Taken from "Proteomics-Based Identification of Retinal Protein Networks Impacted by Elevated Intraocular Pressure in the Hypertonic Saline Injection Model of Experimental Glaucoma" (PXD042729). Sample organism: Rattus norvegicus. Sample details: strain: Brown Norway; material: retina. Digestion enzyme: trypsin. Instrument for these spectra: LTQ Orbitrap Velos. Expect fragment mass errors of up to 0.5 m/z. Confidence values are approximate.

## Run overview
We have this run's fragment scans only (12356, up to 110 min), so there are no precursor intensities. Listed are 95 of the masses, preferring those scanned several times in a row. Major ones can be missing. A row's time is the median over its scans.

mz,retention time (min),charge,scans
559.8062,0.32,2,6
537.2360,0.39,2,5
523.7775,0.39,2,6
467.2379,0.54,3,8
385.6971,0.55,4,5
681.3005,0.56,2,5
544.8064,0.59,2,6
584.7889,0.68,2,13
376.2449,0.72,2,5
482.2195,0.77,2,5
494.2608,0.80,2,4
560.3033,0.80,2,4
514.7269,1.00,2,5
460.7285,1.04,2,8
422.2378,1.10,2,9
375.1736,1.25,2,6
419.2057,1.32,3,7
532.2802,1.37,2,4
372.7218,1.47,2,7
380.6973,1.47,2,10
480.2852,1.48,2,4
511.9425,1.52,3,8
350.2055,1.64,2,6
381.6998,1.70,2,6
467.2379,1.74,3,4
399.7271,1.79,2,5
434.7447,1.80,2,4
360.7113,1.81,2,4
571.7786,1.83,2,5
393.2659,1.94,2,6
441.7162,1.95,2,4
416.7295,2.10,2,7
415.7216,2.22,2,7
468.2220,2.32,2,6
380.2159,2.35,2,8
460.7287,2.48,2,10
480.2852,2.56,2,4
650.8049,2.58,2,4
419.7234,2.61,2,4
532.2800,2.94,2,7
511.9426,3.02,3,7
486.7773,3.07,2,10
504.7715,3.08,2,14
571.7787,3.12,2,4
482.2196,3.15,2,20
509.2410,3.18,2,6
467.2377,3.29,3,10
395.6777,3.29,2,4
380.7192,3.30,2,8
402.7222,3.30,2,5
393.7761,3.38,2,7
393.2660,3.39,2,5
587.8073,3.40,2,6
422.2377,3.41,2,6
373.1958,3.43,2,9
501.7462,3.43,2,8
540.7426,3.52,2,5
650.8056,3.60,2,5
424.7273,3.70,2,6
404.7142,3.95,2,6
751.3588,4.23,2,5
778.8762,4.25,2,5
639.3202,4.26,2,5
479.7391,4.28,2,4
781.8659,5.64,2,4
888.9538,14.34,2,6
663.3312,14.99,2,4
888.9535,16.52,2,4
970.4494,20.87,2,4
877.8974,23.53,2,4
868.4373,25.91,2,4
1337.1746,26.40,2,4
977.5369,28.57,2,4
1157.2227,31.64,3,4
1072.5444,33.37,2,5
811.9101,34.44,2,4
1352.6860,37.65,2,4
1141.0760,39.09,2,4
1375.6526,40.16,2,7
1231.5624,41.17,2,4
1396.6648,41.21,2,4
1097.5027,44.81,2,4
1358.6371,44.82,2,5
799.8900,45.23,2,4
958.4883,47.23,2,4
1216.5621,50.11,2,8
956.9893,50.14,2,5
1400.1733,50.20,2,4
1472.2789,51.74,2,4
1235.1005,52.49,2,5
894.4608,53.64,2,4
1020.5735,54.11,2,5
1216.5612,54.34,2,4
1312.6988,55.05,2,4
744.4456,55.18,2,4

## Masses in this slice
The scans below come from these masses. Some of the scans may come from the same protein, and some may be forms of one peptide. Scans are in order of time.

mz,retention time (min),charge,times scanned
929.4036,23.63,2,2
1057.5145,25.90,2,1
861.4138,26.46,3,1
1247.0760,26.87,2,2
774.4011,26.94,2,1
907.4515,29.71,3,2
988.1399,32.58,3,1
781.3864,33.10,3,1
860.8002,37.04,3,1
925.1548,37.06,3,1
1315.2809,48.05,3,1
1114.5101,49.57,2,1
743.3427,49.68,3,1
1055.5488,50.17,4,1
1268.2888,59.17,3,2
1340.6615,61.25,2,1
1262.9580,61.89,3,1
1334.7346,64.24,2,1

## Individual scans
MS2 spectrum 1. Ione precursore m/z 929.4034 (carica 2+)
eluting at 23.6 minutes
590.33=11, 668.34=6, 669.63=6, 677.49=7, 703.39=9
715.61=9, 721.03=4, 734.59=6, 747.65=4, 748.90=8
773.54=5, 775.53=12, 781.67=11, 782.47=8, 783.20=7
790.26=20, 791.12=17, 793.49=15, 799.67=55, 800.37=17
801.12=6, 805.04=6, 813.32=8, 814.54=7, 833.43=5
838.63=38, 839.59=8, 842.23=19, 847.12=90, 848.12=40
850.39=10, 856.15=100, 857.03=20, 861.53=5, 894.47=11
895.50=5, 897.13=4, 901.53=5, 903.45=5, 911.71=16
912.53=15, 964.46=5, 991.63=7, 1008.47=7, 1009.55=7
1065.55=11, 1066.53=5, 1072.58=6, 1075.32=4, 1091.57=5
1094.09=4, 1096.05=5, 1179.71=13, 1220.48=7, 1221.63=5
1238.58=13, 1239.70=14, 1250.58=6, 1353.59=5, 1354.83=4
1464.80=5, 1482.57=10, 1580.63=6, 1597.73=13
Peak labels:
- 850.39: y7
- 964.46: y8
- 1065.55: y9
- 1250.58: y11
- 793.49: b7
- 894.47: b8
- 1008.47: b9
- 1238.58: b11
- 1353.59: b12
- 1482.57: b13
- 1597.73: b14
- 590.33: b5-H2O
- 775.53: b7-H2O
- 991.63: b9-NH3
- 1091.57: b10-H2O
- 1464.80: b13-H2O
- 1580.63: b14-NH3
- 847.12: b15-H2O^2
- 799.67: b14^2 or y14-H2O^2
- 856.15: b15^2 or y15-H2O^2
- 895.50: b8+i
- 1066.53: y9+i
Assignment: EIHDLGQTNTEDEDIE
Confidence: secure, 99%
Other contenders: none in contention

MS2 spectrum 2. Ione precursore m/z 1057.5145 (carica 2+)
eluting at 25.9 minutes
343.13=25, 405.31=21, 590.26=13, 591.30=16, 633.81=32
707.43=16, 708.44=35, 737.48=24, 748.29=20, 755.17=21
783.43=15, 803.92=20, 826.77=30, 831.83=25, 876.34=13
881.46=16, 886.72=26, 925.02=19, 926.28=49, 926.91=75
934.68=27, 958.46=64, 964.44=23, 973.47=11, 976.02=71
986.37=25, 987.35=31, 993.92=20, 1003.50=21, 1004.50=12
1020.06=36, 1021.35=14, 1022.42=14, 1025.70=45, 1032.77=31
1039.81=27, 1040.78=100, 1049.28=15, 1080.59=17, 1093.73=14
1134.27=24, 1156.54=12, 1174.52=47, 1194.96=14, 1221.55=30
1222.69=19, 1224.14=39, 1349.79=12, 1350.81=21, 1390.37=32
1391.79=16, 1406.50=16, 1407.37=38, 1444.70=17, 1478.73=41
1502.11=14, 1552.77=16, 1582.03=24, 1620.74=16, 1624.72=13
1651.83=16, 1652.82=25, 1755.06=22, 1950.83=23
Peak labels:
- 707.43: y6
- 964.44: y8
- 1093.73: y9
- 1221.55: y10
- 1349.79: y11
- 1478.73: y12
- 1755.06: y14
- 958.46: y15^2
- 1021.35: b8
- 1407.37: b11
- 343.13: b3-NH3
- 748.29: b6-NH3
- 876.34: b7-NH3
- 1003.50: b8-H2O
- 1552.77: b12-H2O
- 1651.83: b13-H2O
- 1652.82: b13-NH3
- 1950.83: b16-NH3
- 1049.28: prec-NH3^2
- 1222.69: y10+i
Assignment: QAC[+57.0215]YIEKQEQEYVQAVK
Confidence: secure, 99%
Other contenders: none in contention

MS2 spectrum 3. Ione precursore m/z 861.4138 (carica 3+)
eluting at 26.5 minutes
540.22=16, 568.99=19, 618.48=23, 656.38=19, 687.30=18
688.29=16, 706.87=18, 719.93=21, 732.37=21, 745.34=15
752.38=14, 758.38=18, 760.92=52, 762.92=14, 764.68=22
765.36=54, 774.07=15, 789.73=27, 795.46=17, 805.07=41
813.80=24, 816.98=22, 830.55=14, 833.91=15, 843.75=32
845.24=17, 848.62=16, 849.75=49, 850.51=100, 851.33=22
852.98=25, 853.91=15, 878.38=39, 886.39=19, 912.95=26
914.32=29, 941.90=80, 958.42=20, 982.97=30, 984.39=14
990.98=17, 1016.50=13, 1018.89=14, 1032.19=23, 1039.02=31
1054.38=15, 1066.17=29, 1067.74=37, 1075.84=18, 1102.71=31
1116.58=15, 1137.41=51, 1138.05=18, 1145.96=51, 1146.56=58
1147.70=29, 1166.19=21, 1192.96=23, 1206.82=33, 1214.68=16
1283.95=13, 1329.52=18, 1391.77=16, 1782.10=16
Peak labels:
- 758.38: y7
- 958.42: y9
- 1116.58: y11
- 833.91: y16^2
- 1102.71: y21^2
- 1145.96: y22^2
- 1329.52: b12
- 912.95: b17^2
- 941.90: b18^2
- 1054.38: b20^2
- 618.48: y12-H2O^2
Assignment: YQSAGLHC[+57.0215]LELGHTGEAGPQAMVR
Confidence: probable, 90%
Other contenders: none in contention

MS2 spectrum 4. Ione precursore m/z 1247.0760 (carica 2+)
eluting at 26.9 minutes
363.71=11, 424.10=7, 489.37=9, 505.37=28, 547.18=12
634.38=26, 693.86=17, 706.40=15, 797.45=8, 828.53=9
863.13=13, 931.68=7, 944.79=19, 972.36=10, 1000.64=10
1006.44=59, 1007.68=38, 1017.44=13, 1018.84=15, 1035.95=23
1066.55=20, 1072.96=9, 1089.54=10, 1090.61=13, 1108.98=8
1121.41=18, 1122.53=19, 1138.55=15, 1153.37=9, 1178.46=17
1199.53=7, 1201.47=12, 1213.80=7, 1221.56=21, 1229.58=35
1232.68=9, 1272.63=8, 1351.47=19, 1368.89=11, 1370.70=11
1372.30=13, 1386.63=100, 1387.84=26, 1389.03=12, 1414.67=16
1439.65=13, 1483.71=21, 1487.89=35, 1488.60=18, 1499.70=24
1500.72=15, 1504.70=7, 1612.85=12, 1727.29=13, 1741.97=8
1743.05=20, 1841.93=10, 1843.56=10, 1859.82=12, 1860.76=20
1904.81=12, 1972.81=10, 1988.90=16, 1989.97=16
Peak labels:
- 505.37: y4
- 634.38: y5
- 1006.44: y8
- 1121.41: y9
- 1386.63: y11
- 693.86: y11^2
- 1499.70: y12
- 1612.85: y13
- 1741.97: y14
- 1904.81: y15
- 1017.44: y16^2
- 1487.89: b12
- 1859.82: b15
- 1988.90: b16
- 1089.54: b9-H2O
- 1090.61: b9-NH3
- 1841.93: b15-H2O
- 1500.72: y12+i
- 1989.97: b16+i
Assignment: MSIQEYELIHQDKEDEGC[+57.0215]LR
Confidence: secure, 99%
Other contenders: none in contention

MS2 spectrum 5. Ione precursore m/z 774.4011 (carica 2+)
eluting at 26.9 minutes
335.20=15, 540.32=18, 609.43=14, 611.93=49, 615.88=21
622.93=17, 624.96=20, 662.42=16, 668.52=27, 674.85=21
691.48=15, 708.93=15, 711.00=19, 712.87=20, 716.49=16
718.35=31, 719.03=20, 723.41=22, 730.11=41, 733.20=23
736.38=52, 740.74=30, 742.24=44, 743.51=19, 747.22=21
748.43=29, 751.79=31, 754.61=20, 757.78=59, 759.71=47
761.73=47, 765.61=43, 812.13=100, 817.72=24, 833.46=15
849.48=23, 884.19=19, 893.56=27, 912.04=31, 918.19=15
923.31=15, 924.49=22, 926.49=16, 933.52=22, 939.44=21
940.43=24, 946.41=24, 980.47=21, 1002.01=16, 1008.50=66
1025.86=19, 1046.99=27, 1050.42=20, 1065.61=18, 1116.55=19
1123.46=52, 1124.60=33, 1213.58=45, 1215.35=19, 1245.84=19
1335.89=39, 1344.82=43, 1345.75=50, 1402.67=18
Peak labels:
- 335.20: y3
- 893.56: y7
- 1008.50: y8
- 1123.46: y9
- 611.93: y10^2
- 1335.89: y11
- 668.52: y11^2
- 718.35: y12^2
- 540.32: b5
- 940.43: b8
- 1213.58: b10
- 1344.82: b11
- 765.61: prec-H2O^2
- 1124.60: y9+i
Assignment: IVLVDDREC[+57.0215]LMGK
Confidence: secure, 99%
Other contenders: none in contention

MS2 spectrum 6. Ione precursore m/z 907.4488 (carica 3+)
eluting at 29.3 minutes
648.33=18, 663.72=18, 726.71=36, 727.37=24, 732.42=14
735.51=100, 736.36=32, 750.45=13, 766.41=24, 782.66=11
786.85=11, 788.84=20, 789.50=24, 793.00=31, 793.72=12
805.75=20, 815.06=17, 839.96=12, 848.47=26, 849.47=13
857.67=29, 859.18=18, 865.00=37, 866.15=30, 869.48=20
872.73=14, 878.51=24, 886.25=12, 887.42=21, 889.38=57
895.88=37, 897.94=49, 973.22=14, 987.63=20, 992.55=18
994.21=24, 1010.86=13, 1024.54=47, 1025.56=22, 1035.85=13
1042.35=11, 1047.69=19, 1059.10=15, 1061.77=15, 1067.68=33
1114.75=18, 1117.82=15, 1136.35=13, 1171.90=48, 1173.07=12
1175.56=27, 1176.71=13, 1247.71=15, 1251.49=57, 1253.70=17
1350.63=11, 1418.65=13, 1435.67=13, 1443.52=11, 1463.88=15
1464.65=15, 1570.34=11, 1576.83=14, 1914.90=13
Peak labels:
- 1024.54: y10
- 735.51: y14^2
- 994.21: y19^2
- 1114.75: y22^2
- 1171.90: y24^2
- 1251.49: b13
- 1435.67: b15
- 1042.35: b21^2
- 887.42: b10-NH3
- 839.96: b17-H2O^2
- 1025.56: y10+i
Assignment: SYKGGPGSAVSPYPSFNPSSDVAALHK
Confidence: probable, 90%
Other contenders: none in contention

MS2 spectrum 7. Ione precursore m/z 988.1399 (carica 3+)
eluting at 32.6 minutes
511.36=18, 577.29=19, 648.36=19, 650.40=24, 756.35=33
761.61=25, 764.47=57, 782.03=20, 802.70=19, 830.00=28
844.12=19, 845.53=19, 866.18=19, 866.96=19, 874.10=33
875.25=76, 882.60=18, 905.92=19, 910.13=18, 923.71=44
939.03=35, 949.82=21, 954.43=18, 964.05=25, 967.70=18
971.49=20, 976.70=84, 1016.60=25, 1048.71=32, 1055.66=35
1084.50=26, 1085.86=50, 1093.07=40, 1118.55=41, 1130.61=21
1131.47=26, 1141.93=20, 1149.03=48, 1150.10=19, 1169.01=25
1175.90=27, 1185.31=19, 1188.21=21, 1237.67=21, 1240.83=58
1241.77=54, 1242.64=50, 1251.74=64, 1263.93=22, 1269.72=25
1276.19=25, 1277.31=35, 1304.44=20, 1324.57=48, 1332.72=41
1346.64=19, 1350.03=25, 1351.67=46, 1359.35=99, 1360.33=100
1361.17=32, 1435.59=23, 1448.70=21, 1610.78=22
Peak labels:
- 577.29: y5
- 648.36: y6
- 761.61: y7
- 1118.55: y10
- 1304.44: y12
- 1435.59: y13
- 1084.50: y19^2
- 1240.83: y22^2
- 1276.19: y23^2
- 1332.72: y24^2
- 967.70: b10
- 764.47: b14^2
- 830.00: b15^2
- 1359.35: b25^2
- 650.40: b7-NH3
Assignment: NALLALAKGDRC[+57.0215]EDMSVNQDLADTDAR
Confidence: secure, 99%
Other contenders: none in contention

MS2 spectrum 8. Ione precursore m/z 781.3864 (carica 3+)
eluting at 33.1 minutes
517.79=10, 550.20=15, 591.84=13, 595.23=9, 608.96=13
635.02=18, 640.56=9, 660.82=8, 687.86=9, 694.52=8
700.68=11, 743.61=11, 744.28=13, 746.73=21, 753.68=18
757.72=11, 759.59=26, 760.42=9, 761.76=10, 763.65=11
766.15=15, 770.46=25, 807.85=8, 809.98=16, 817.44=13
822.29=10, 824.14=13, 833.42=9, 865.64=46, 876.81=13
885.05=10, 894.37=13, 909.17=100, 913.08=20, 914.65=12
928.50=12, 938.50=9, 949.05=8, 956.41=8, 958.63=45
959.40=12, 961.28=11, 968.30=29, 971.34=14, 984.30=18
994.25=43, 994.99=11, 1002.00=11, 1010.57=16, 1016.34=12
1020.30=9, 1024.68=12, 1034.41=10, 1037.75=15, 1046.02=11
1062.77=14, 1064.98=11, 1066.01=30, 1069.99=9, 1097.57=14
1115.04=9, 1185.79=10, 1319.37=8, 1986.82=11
Compared with scan 6, the neutral mass is about 378.19 Da lighter. Shared peaks include scan 6's y10, y19^2 and y22^2.
Peak labels:
- 1024.68: y10
- 865.64: y16^2
- 909.17: y17^2
- 958.63: y18^2
- 1986.82: y19
- 994.25: y19^2
- 1037.75: y20^2
- 1066.01: y21^2
- 1115.04: y22^2
- 807.85: y15-H2O^2
- 595.23: b8-H2O
Assignment: GGPGSAVSPYPSFNPSSDVAALHK
Confidence: probable, 90%
Other contenders: none in contention

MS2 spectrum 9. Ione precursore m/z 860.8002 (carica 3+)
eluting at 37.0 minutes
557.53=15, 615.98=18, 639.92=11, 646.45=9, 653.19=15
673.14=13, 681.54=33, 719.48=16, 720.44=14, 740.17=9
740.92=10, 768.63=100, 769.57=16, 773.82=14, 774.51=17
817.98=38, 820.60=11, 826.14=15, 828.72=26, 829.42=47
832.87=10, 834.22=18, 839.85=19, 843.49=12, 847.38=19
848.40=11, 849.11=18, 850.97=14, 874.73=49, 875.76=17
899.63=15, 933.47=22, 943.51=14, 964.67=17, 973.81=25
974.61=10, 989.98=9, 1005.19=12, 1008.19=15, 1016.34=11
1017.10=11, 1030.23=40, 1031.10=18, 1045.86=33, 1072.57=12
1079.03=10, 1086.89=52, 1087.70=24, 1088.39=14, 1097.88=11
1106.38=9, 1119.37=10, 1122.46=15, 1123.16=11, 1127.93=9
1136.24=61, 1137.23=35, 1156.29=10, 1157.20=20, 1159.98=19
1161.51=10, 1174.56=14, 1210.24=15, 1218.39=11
Peak labels:
- 1045.86: y9
- 1156.29: y22^2
- 943.51: b10
- 768.63: b15^2
- 817.98: b16^2
- 874.73: b17^2
- 973.81: b19^2
- 1030.23: b20^2
- 1086.89: b21^2
- 1136.24: b22^2
Assignment: IRASNTGAGDRFSSDVLPTLLVYK
Confidence: probable, 90%
Other contenders: none in contention

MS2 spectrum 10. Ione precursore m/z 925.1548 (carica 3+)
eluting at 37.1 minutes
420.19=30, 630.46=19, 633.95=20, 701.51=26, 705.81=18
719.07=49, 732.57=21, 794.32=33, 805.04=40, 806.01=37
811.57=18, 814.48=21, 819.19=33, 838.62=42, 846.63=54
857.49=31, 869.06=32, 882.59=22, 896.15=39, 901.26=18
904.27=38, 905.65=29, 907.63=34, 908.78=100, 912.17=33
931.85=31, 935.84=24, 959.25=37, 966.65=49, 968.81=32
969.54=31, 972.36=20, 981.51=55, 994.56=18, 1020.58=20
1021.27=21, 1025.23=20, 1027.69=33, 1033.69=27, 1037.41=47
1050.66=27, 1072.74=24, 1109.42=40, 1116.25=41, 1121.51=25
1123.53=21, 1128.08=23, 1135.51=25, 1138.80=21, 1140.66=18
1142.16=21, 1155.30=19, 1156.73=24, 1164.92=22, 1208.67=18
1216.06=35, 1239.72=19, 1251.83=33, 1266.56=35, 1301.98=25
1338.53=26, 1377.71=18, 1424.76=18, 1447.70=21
Peak labels:
- 630.46: y6
- 701.51: y7
- 838.62: y8
- 966.65: y9
- 719.07: y14^2
- 959.25: y18^2
- 857.49: b7
- 994.56: b8
- 904.27: b16^2
- 968.81: b17^2
- 1072.74: b19^2
- 1164.92: b21^2
- 1142.16: y21-H2O^2
- 1037.41: y19^2 or b18^2
Assignment: LMDLLDRHVEDGNVTVQHAALSALR
Confidence: probable, 90%
Other contenders: none in contention

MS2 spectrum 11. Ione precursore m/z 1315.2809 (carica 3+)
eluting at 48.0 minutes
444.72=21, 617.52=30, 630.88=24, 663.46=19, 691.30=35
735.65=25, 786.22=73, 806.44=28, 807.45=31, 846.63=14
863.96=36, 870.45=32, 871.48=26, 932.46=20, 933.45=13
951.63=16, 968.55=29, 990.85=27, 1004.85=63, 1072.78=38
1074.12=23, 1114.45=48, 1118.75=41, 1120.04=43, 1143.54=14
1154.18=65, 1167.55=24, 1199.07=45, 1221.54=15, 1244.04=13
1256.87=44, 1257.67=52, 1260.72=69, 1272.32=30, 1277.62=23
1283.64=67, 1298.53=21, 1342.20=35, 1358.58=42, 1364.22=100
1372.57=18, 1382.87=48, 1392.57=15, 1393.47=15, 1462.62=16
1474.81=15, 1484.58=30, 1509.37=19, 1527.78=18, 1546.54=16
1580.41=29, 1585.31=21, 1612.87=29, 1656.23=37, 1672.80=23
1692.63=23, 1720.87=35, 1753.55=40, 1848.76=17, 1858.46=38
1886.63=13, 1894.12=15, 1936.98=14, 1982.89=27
Peak labels:
- 691.30: y6
- 932.46: y9
- 1256.87: y13
- 806.44: y17^2
- 968.55: y20^2
- 1114.45: y22^2
- 1277.62: y25^2
- 617.52: b6
- 1393.47: b26^2
- 846.63: a8
- 933.45: y9+i
Assignment: GLVPLHWADDDGNPTEQYPLNPNGSPGGIAGIC[+57.0215]SPDGR
Confidence: probable, 90%
Other contenders: none in contention

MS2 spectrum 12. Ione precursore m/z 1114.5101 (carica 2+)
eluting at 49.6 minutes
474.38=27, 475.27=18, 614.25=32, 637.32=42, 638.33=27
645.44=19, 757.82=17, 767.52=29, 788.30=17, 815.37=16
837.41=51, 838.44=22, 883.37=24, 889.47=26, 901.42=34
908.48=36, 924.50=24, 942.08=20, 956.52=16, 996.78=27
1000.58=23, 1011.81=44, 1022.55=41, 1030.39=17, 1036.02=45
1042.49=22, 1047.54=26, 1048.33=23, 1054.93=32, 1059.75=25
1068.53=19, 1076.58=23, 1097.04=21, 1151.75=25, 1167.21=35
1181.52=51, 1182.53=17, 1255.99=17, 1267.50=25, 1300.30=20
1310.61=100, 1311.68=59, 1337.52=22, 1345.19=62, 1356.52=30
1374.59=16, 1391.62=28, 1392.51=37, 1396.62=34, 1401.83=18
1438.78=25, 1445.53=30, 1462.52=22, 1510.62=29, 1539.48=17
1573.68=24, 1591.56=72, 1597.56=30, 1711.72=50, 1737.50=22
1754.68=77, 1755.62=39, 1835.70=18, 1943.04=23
Peak labels:
- 474.38: y4
- 637.32: y5
- 837.41: y7
- 908.48: y8
- 1181.52: y10
- 1310.61: y11
- 1510.62: y13
- 1597.56: y14
- 1711.72: y15
- 1047.54: b10
- 1391.62: b13
- 1462.52: b14
- 1591.56: b15
- 1754.68: b16
- 614.25: b6-NH3
- 788.30: b8-NH3
- 901.42: b9-NH3
- 1030.39: b10-NH3
- 1374.59: b13-NH3
- 1445.53: b14-NH3
- 1573.68: b15-H2O
- 838.44: y7+i
- 1182.53: y10+i
- 1311.68: y11+i
- 1755.62: b16+i
Assignment: GC[+57.0215]DALNSSLEC[+57.0215]LAAEYPMVK
Confidence: secure, 99%
Other contenders: none in contention

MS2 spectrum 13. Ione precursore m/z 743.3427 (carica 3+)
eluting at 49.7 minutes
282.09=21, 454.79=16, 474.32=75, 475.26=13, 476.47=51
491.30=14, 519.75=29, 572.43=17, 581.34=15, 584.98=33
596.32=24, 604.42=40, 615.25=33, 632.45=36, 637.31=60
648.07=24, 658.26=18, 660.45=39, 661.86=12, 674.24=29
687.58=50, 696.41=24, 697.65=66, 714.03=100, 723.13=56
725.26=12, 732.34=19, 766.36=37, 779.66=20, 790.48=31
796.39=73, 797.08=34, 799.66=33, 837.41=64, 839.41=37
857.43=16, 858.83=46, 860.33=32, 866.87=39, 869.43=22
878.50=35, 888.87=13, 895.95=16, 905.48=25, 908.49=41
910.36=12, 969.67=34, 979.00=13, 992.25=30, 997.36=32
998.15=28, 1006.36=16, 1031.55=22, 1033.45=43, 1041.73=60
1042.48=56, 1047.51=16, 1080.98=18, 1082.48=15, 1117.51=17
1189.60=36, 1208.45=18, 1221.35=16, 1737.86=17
Same neutral mass as scan 12, at another charge and at about the same time. The peaks in common include that scan's b10, y4, y5, y7 and y8.
Peak labels:
- 474.32: y4
- 637.31: y5
- 766.36: y6
- 837.41: y7
- 908.49: y8
- 454.79: y8^2
- 799.66: y14^2
- 1006.36: y18^2
- 1047.51: b10
- 604.42: b11^2
- 696.41: b13^2
- 796.39: b15^2
- 992.25: b18^2
- 1041.73: b19^2
- 687.58: b13-H2O^2
- 475.26: y4+i
Assignment: GC[+57.0215]DALNSSLEC[+57.0215]LAAEYPMVK
Confidence: probable, 90%
Other contenders: none in contention

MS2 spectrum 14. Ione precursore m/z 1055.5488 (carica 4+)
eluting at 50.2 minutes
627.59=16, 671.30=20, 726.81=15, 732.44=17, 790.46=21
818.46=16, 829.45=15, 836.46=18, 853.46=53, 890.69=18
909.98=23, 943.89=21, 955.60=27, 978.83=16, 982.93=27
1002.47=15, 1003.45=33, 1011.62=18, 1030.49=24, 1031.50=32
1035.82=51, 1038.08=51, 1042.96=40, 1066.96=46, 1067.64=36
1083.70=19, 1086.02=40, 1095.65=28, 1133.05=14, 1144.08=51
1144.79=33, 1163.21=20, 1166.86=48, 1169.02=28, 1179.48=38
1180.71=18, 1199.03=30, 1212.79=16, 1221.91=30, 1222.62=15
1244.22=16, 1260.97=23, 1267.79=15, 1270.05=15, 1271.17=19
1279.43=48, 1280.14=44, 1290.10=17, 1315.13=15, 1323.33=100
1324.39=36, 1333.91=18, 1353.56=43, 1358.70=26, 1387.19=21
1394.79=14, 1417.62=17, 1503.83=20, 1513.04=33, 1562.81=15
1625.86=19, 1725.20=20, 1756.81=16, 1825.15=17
Peak labels:
- 1625.86: y15
- 1066.96: y20^2
- 1166.86: y22^2
- 1279.43: y24^2
- 853.46: y24^3
- 1503.83: y28^2
- 790.46: b6
- 1002.47: b8
- 943.89: b16^2
- 1725.20: b31^2
- 1315.13: b36^3
Assignment: MTEQHYPDPIQSFSPQSIPAPLKDSINILAEGRPALEK at M+1
Confidence: favoured, 75%
Other contenders: MTEQHYPDPIQSFSPQSIPAPLKDSIN[+0.9840]ILAEGRPALEK - outside chance, 10%
Either deamidation, or the instrument picked a heavier isotope.

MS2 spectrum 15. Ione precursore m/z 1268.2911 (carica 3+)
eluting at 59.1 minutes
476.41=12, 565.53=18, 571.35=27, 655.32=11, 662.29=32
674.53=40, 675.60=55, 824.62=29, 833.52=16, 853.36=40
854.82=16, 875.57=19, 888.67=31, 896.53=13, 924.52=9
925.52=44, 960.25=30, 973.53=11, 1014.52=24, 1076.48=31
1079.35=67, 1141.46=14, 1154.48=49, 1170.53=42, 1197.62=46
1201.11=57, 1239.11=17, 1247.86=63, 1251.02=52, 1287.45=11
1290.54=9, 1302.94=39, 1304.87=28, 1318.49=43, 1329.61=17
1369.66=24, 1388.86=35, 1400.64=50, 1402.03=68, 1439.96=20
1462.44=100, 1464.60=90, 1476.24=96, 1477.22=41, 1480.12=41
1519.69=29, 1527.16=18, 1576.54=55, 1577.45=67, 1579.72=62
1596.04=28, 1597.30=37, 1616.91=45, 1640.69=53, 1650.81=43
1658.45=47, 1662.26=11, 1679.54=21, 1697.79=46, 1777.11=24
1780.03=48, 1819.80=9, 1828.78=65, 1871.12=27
Peak labels:
- 853.36: y7
- 924.52: y8
- 1197.62: y10
- 1400.64: y25^2
- 1596.04: y28^2
- 1247.86: b11
- 1304.87: b12
- 1616.91: b15
- 1777.11: b16
- 1239.11: b23^2
- 1828.78: b33^2
- 1439.96: y12 or b26^2
Assignment: VTTIVVNIYEDGVRGC[+57.0215]DALNSSLEC[+57.0215]LAAEYPM[+15.9949]VK
Confidence: probable, 90%
Other contenders: none in contention

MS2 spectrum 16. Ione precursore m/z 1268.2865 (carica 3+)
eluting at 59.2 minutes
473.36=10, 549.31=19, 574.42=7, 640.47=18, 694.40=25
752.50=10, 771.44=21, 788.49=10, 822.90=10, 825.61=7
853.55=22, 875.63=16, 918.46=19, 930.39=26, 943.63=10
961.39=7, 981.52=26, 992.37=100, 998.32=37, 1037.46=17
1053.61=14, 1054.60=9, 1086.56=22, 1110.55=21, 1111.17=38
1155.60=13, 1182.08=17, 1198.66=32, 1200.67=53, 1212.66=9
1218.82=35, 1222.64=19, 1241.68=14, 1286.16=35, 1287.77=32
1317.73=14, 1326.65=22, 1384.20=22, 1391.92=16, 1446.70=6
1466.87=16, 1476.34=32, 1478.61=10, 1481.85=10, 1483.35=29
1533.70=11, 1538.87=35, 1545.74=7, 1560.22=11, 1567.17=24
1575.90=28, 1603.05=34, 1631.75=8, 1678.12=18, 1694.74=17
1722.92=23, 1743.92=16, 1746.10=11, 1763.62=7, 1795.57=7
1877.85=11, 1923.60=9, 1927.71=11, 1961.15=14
Peak labels:
- 853.55: y7
- 1037.46: y9
- 1326.65: y11
- 1200.67: y21^2
- 1538.87: y27^2
- 1694.74: y30^2
- 1575.90: b29^2
- 1287.77: b12-NH3
- 1086.56: b20-H2O^2
- 1466.87: b27-H2O^2
Assignment: VTTIVVNIYEDGVRGC[+57.0215]DALNSSLEC[+57.0215]LAAEYPM[+15.9949]VK
Confidence: probable, 90%
Other contenders: none in contention

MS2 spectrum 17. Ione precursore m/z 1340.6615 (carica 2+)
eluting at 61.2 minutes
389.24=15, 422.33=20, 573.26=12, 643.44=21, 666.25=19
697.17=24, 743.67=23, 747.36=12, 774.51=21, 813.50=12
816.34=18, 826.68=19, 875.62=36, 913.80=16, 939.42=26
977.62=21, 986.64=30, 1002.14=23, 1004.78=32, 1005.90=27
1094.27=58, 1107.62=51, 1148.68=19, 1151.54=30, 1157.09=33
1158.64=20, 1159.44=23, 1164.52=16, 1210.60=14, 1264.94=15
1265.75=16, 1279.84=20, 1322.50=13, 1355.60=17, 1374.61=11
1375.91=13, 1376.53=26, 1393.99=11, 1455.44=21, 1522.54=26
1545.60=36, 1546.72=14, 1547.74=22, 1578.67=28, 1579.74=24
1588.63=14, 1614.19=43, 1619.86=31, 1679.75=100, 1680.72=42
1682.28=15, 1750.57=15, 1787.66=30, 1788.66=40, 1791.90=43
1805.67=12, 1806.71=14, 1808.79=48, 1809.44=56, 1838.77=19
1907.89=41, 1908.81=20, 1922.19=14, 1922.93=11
Peak labels:
- 774.51: y6
- 875.62: y7
- 697.17: y11^2
- 1578.67: y13
- 1679.75: y14
- 1808.79: y15
- 1107.62: y18^2
- 1157.09: y19^2
- 1159.44: b10
- 1805.67: b15
- 1374.61: y11-H2O
- 1545.60: b13-H2O
- 1787.66: b15-H2O
- 1788.66: b15-NH3
- 1546.72: b13-H2O+i
- 1579.74: y13+i
- 1680.72: y14+i
- 1806.71: b15+i
Assignment: YGFVYELETGEQFLETIEKEQK
Confidence: secure, 99%
Other contenders: none in contention

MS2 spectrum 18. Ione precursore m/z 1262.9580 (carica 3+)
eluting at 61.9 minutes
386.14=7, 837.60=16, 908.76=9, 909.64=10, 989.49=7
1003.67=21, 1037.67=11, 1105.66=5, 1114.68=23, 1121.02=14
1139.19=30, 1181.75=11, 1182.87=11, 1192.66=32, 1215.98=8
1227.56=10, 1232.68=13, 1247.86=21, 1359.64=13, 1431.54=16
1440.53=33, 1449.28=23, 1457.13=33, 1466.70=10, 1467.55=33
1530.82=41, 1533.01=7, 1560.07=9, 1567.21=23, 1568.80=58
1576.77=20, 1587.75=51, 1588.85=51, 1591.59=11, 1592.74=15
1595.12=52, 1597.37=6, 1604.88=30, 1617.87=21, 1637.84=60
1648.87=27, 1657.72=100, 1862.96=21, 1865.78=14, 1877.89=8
Against scan 16, the neutral mass is about 15.99 Da lighter. Shifted by that mass, divided by the ion's charge: scan 16's y7 to 837.60, y21^2 to 1192.66, y27^2 to 1530.82.
Peak labels:
- 837.60: y7
- 908.76: y8
- 1181.75: y10
- 1192.66: y21^2
- 1530.82: y27^2
- 1587.75: y28^2
- 1247.86: b11
- 1560.07: b14
- 1139.19: b21^2
- 1182.87: b22^2
- 1440.53: b26^2
- 1657.72: b30^2
- 1105.66: y20-H2O^2
- 1431.54: b26-H2O^2
- 1003.67: b9 or y9-H2O
- 1114.68: y20^2 or b10-H2O
Assignment: VTTIVVNIYEDGVRGC[+57.0215]DALNSSLEC[+57.0215]LAAEYPMVK
Confidence: probable, 90%
Other contenders: none in contention

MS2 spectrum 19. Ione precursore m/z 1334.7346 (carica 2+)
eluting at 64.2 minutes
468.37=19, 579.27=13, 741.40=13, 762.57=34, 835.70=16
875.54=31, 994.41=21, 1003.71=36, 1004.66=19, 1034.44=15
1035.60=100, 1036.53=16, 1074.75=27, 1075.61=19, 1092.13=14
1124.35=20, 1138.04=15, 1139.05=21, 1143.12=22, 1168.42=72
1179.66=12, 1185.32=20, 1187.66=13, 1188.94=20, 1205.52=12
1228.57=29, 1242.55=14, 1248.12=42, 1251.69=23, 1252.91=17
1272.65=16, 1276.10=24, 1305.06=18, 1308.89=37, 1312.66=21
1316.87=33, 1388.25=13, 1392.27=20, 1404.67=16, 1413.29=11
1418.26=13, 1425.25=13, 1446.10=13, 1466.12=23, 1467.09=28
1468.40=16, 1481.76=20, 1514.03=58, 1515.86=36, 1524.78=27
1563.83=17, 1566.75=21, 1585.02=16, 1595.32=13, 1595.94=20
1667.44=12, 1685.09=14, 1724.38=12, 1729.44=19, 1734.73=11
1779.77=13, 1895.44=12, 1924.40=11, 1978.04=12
Peak labels:
- 762.57: y7
- 875.54: y8
- 1003.71: y10
- 1074.75: y11
- 1187.66: y12
- 1685.09: y16
- 1035.60: y20^2
- 1092.13: y21^2
- 1185.32: y22^2
- 1481.76: b13
- 1978.04: b19
- 468.37: b4-H2O
- 1004.66: y10+i
- 1075.61: y11+i
Assignment: VLSWIPSNSQQLQLAGALAIANFAR
Confidence: probable, 90%
Other contenders: none in contention

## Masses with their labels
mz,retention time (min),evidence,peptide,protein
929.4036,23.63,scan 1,EIHDLGQTNTEDEDIE,Pdc
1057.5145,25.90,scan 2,QAC[+57.0215]YIEKQEQEYVQAVK,Anxa1
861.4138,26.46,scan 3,YQSAGLHC[+57.0215]LELGHTGEAGPQAMVR,Pfas
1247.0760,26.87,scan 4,MSIQEYELIHQDKEDEGC[+57.0215]LR,Pdc
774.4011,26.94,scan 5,IVLVDDREC[+57.0215]LMGK,Pfas
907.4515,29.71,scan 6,SYKGGPGSAVSPYPSFNPSSDVAALHK,Anxa1
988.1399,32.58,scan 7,NALLALAKGDRC[+57.0215]EDMSVNQDLADTDAR,Anxa1
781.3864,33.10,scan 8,GGPGSAVSPYPSFNPSSDVAALHK,Anxa1
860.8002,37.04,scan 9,IRASNTGAGDRFSSDVLPTLLVYK,Pdc
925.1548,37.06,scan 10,LMDLLDRHVEDGNVTVQHAALSALR,Rap1gds1
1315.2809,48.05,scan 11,GLVPLHWADDDGNPTEQYPLNPNGSPGGIAGIC[+57.0215]SPDGR,Pfas
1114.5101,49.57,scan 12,GC[+57.0215]DALNSSLEC[+57.0215]LAAEYPMVK,Pdc
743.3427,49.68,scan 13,GC[+57.0215]DALNSSLEC[+57.0215]LAAEYPMVK,Pdc
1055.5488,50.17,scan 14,MTEQHYPDPIQSFSPQSIPAPLKDSINILAEGRPALEK at M+1 (uncertain),Pfas
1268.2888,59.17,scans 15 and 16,VTTIVVNIYEDGVRGC[+57.0215]DALNSSLEC[+57.0215]LAAEYPM[+15.9949]VK,Pdc
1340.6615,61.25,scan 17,YGFVYELETGEQFLETIEKEQK,Pdc
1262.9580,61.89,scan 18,VTTIVVNIYEDGVRGC[+57.0215]DALNSSLEC[+57.0215]LAAEYPMVK,Pdc
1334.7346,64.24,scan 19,VLSWIPSNSQQLQLAGALAIANFAR,Rap1gds1

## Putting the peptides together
- Scans 1, 4, 9, 12, 13, 15, 16, 17 and 18: 6 peptides of Phosducin (Pdc, P20942). These scans cover residues 72-91, 111-166, 170-193 and 231-246 of its 246 residues.
- Scans 2, 6, 7 and 8: 4 peptides of Annexin A1 (Anxa1, P07150). These scans cover residues 10-53 and 178-204 of its 346 residues.
- Scans 3, 5, 11 and 14: 4 peptides of Phosphoribosylformylglycinamidine synthase (Pfas, D4AB17). These scans cover residues 149-186, 598-610, 967-990 and 1252-1289 of its 1337 residues.
- Scans 10 and 19: 2 peptides of Rap1 GTPase-GDP dissociation stimulator 1 (Rap1gds1, A0A0G2K1D2). These scans cover residues 321-345 and 362-386 of its 607 residues.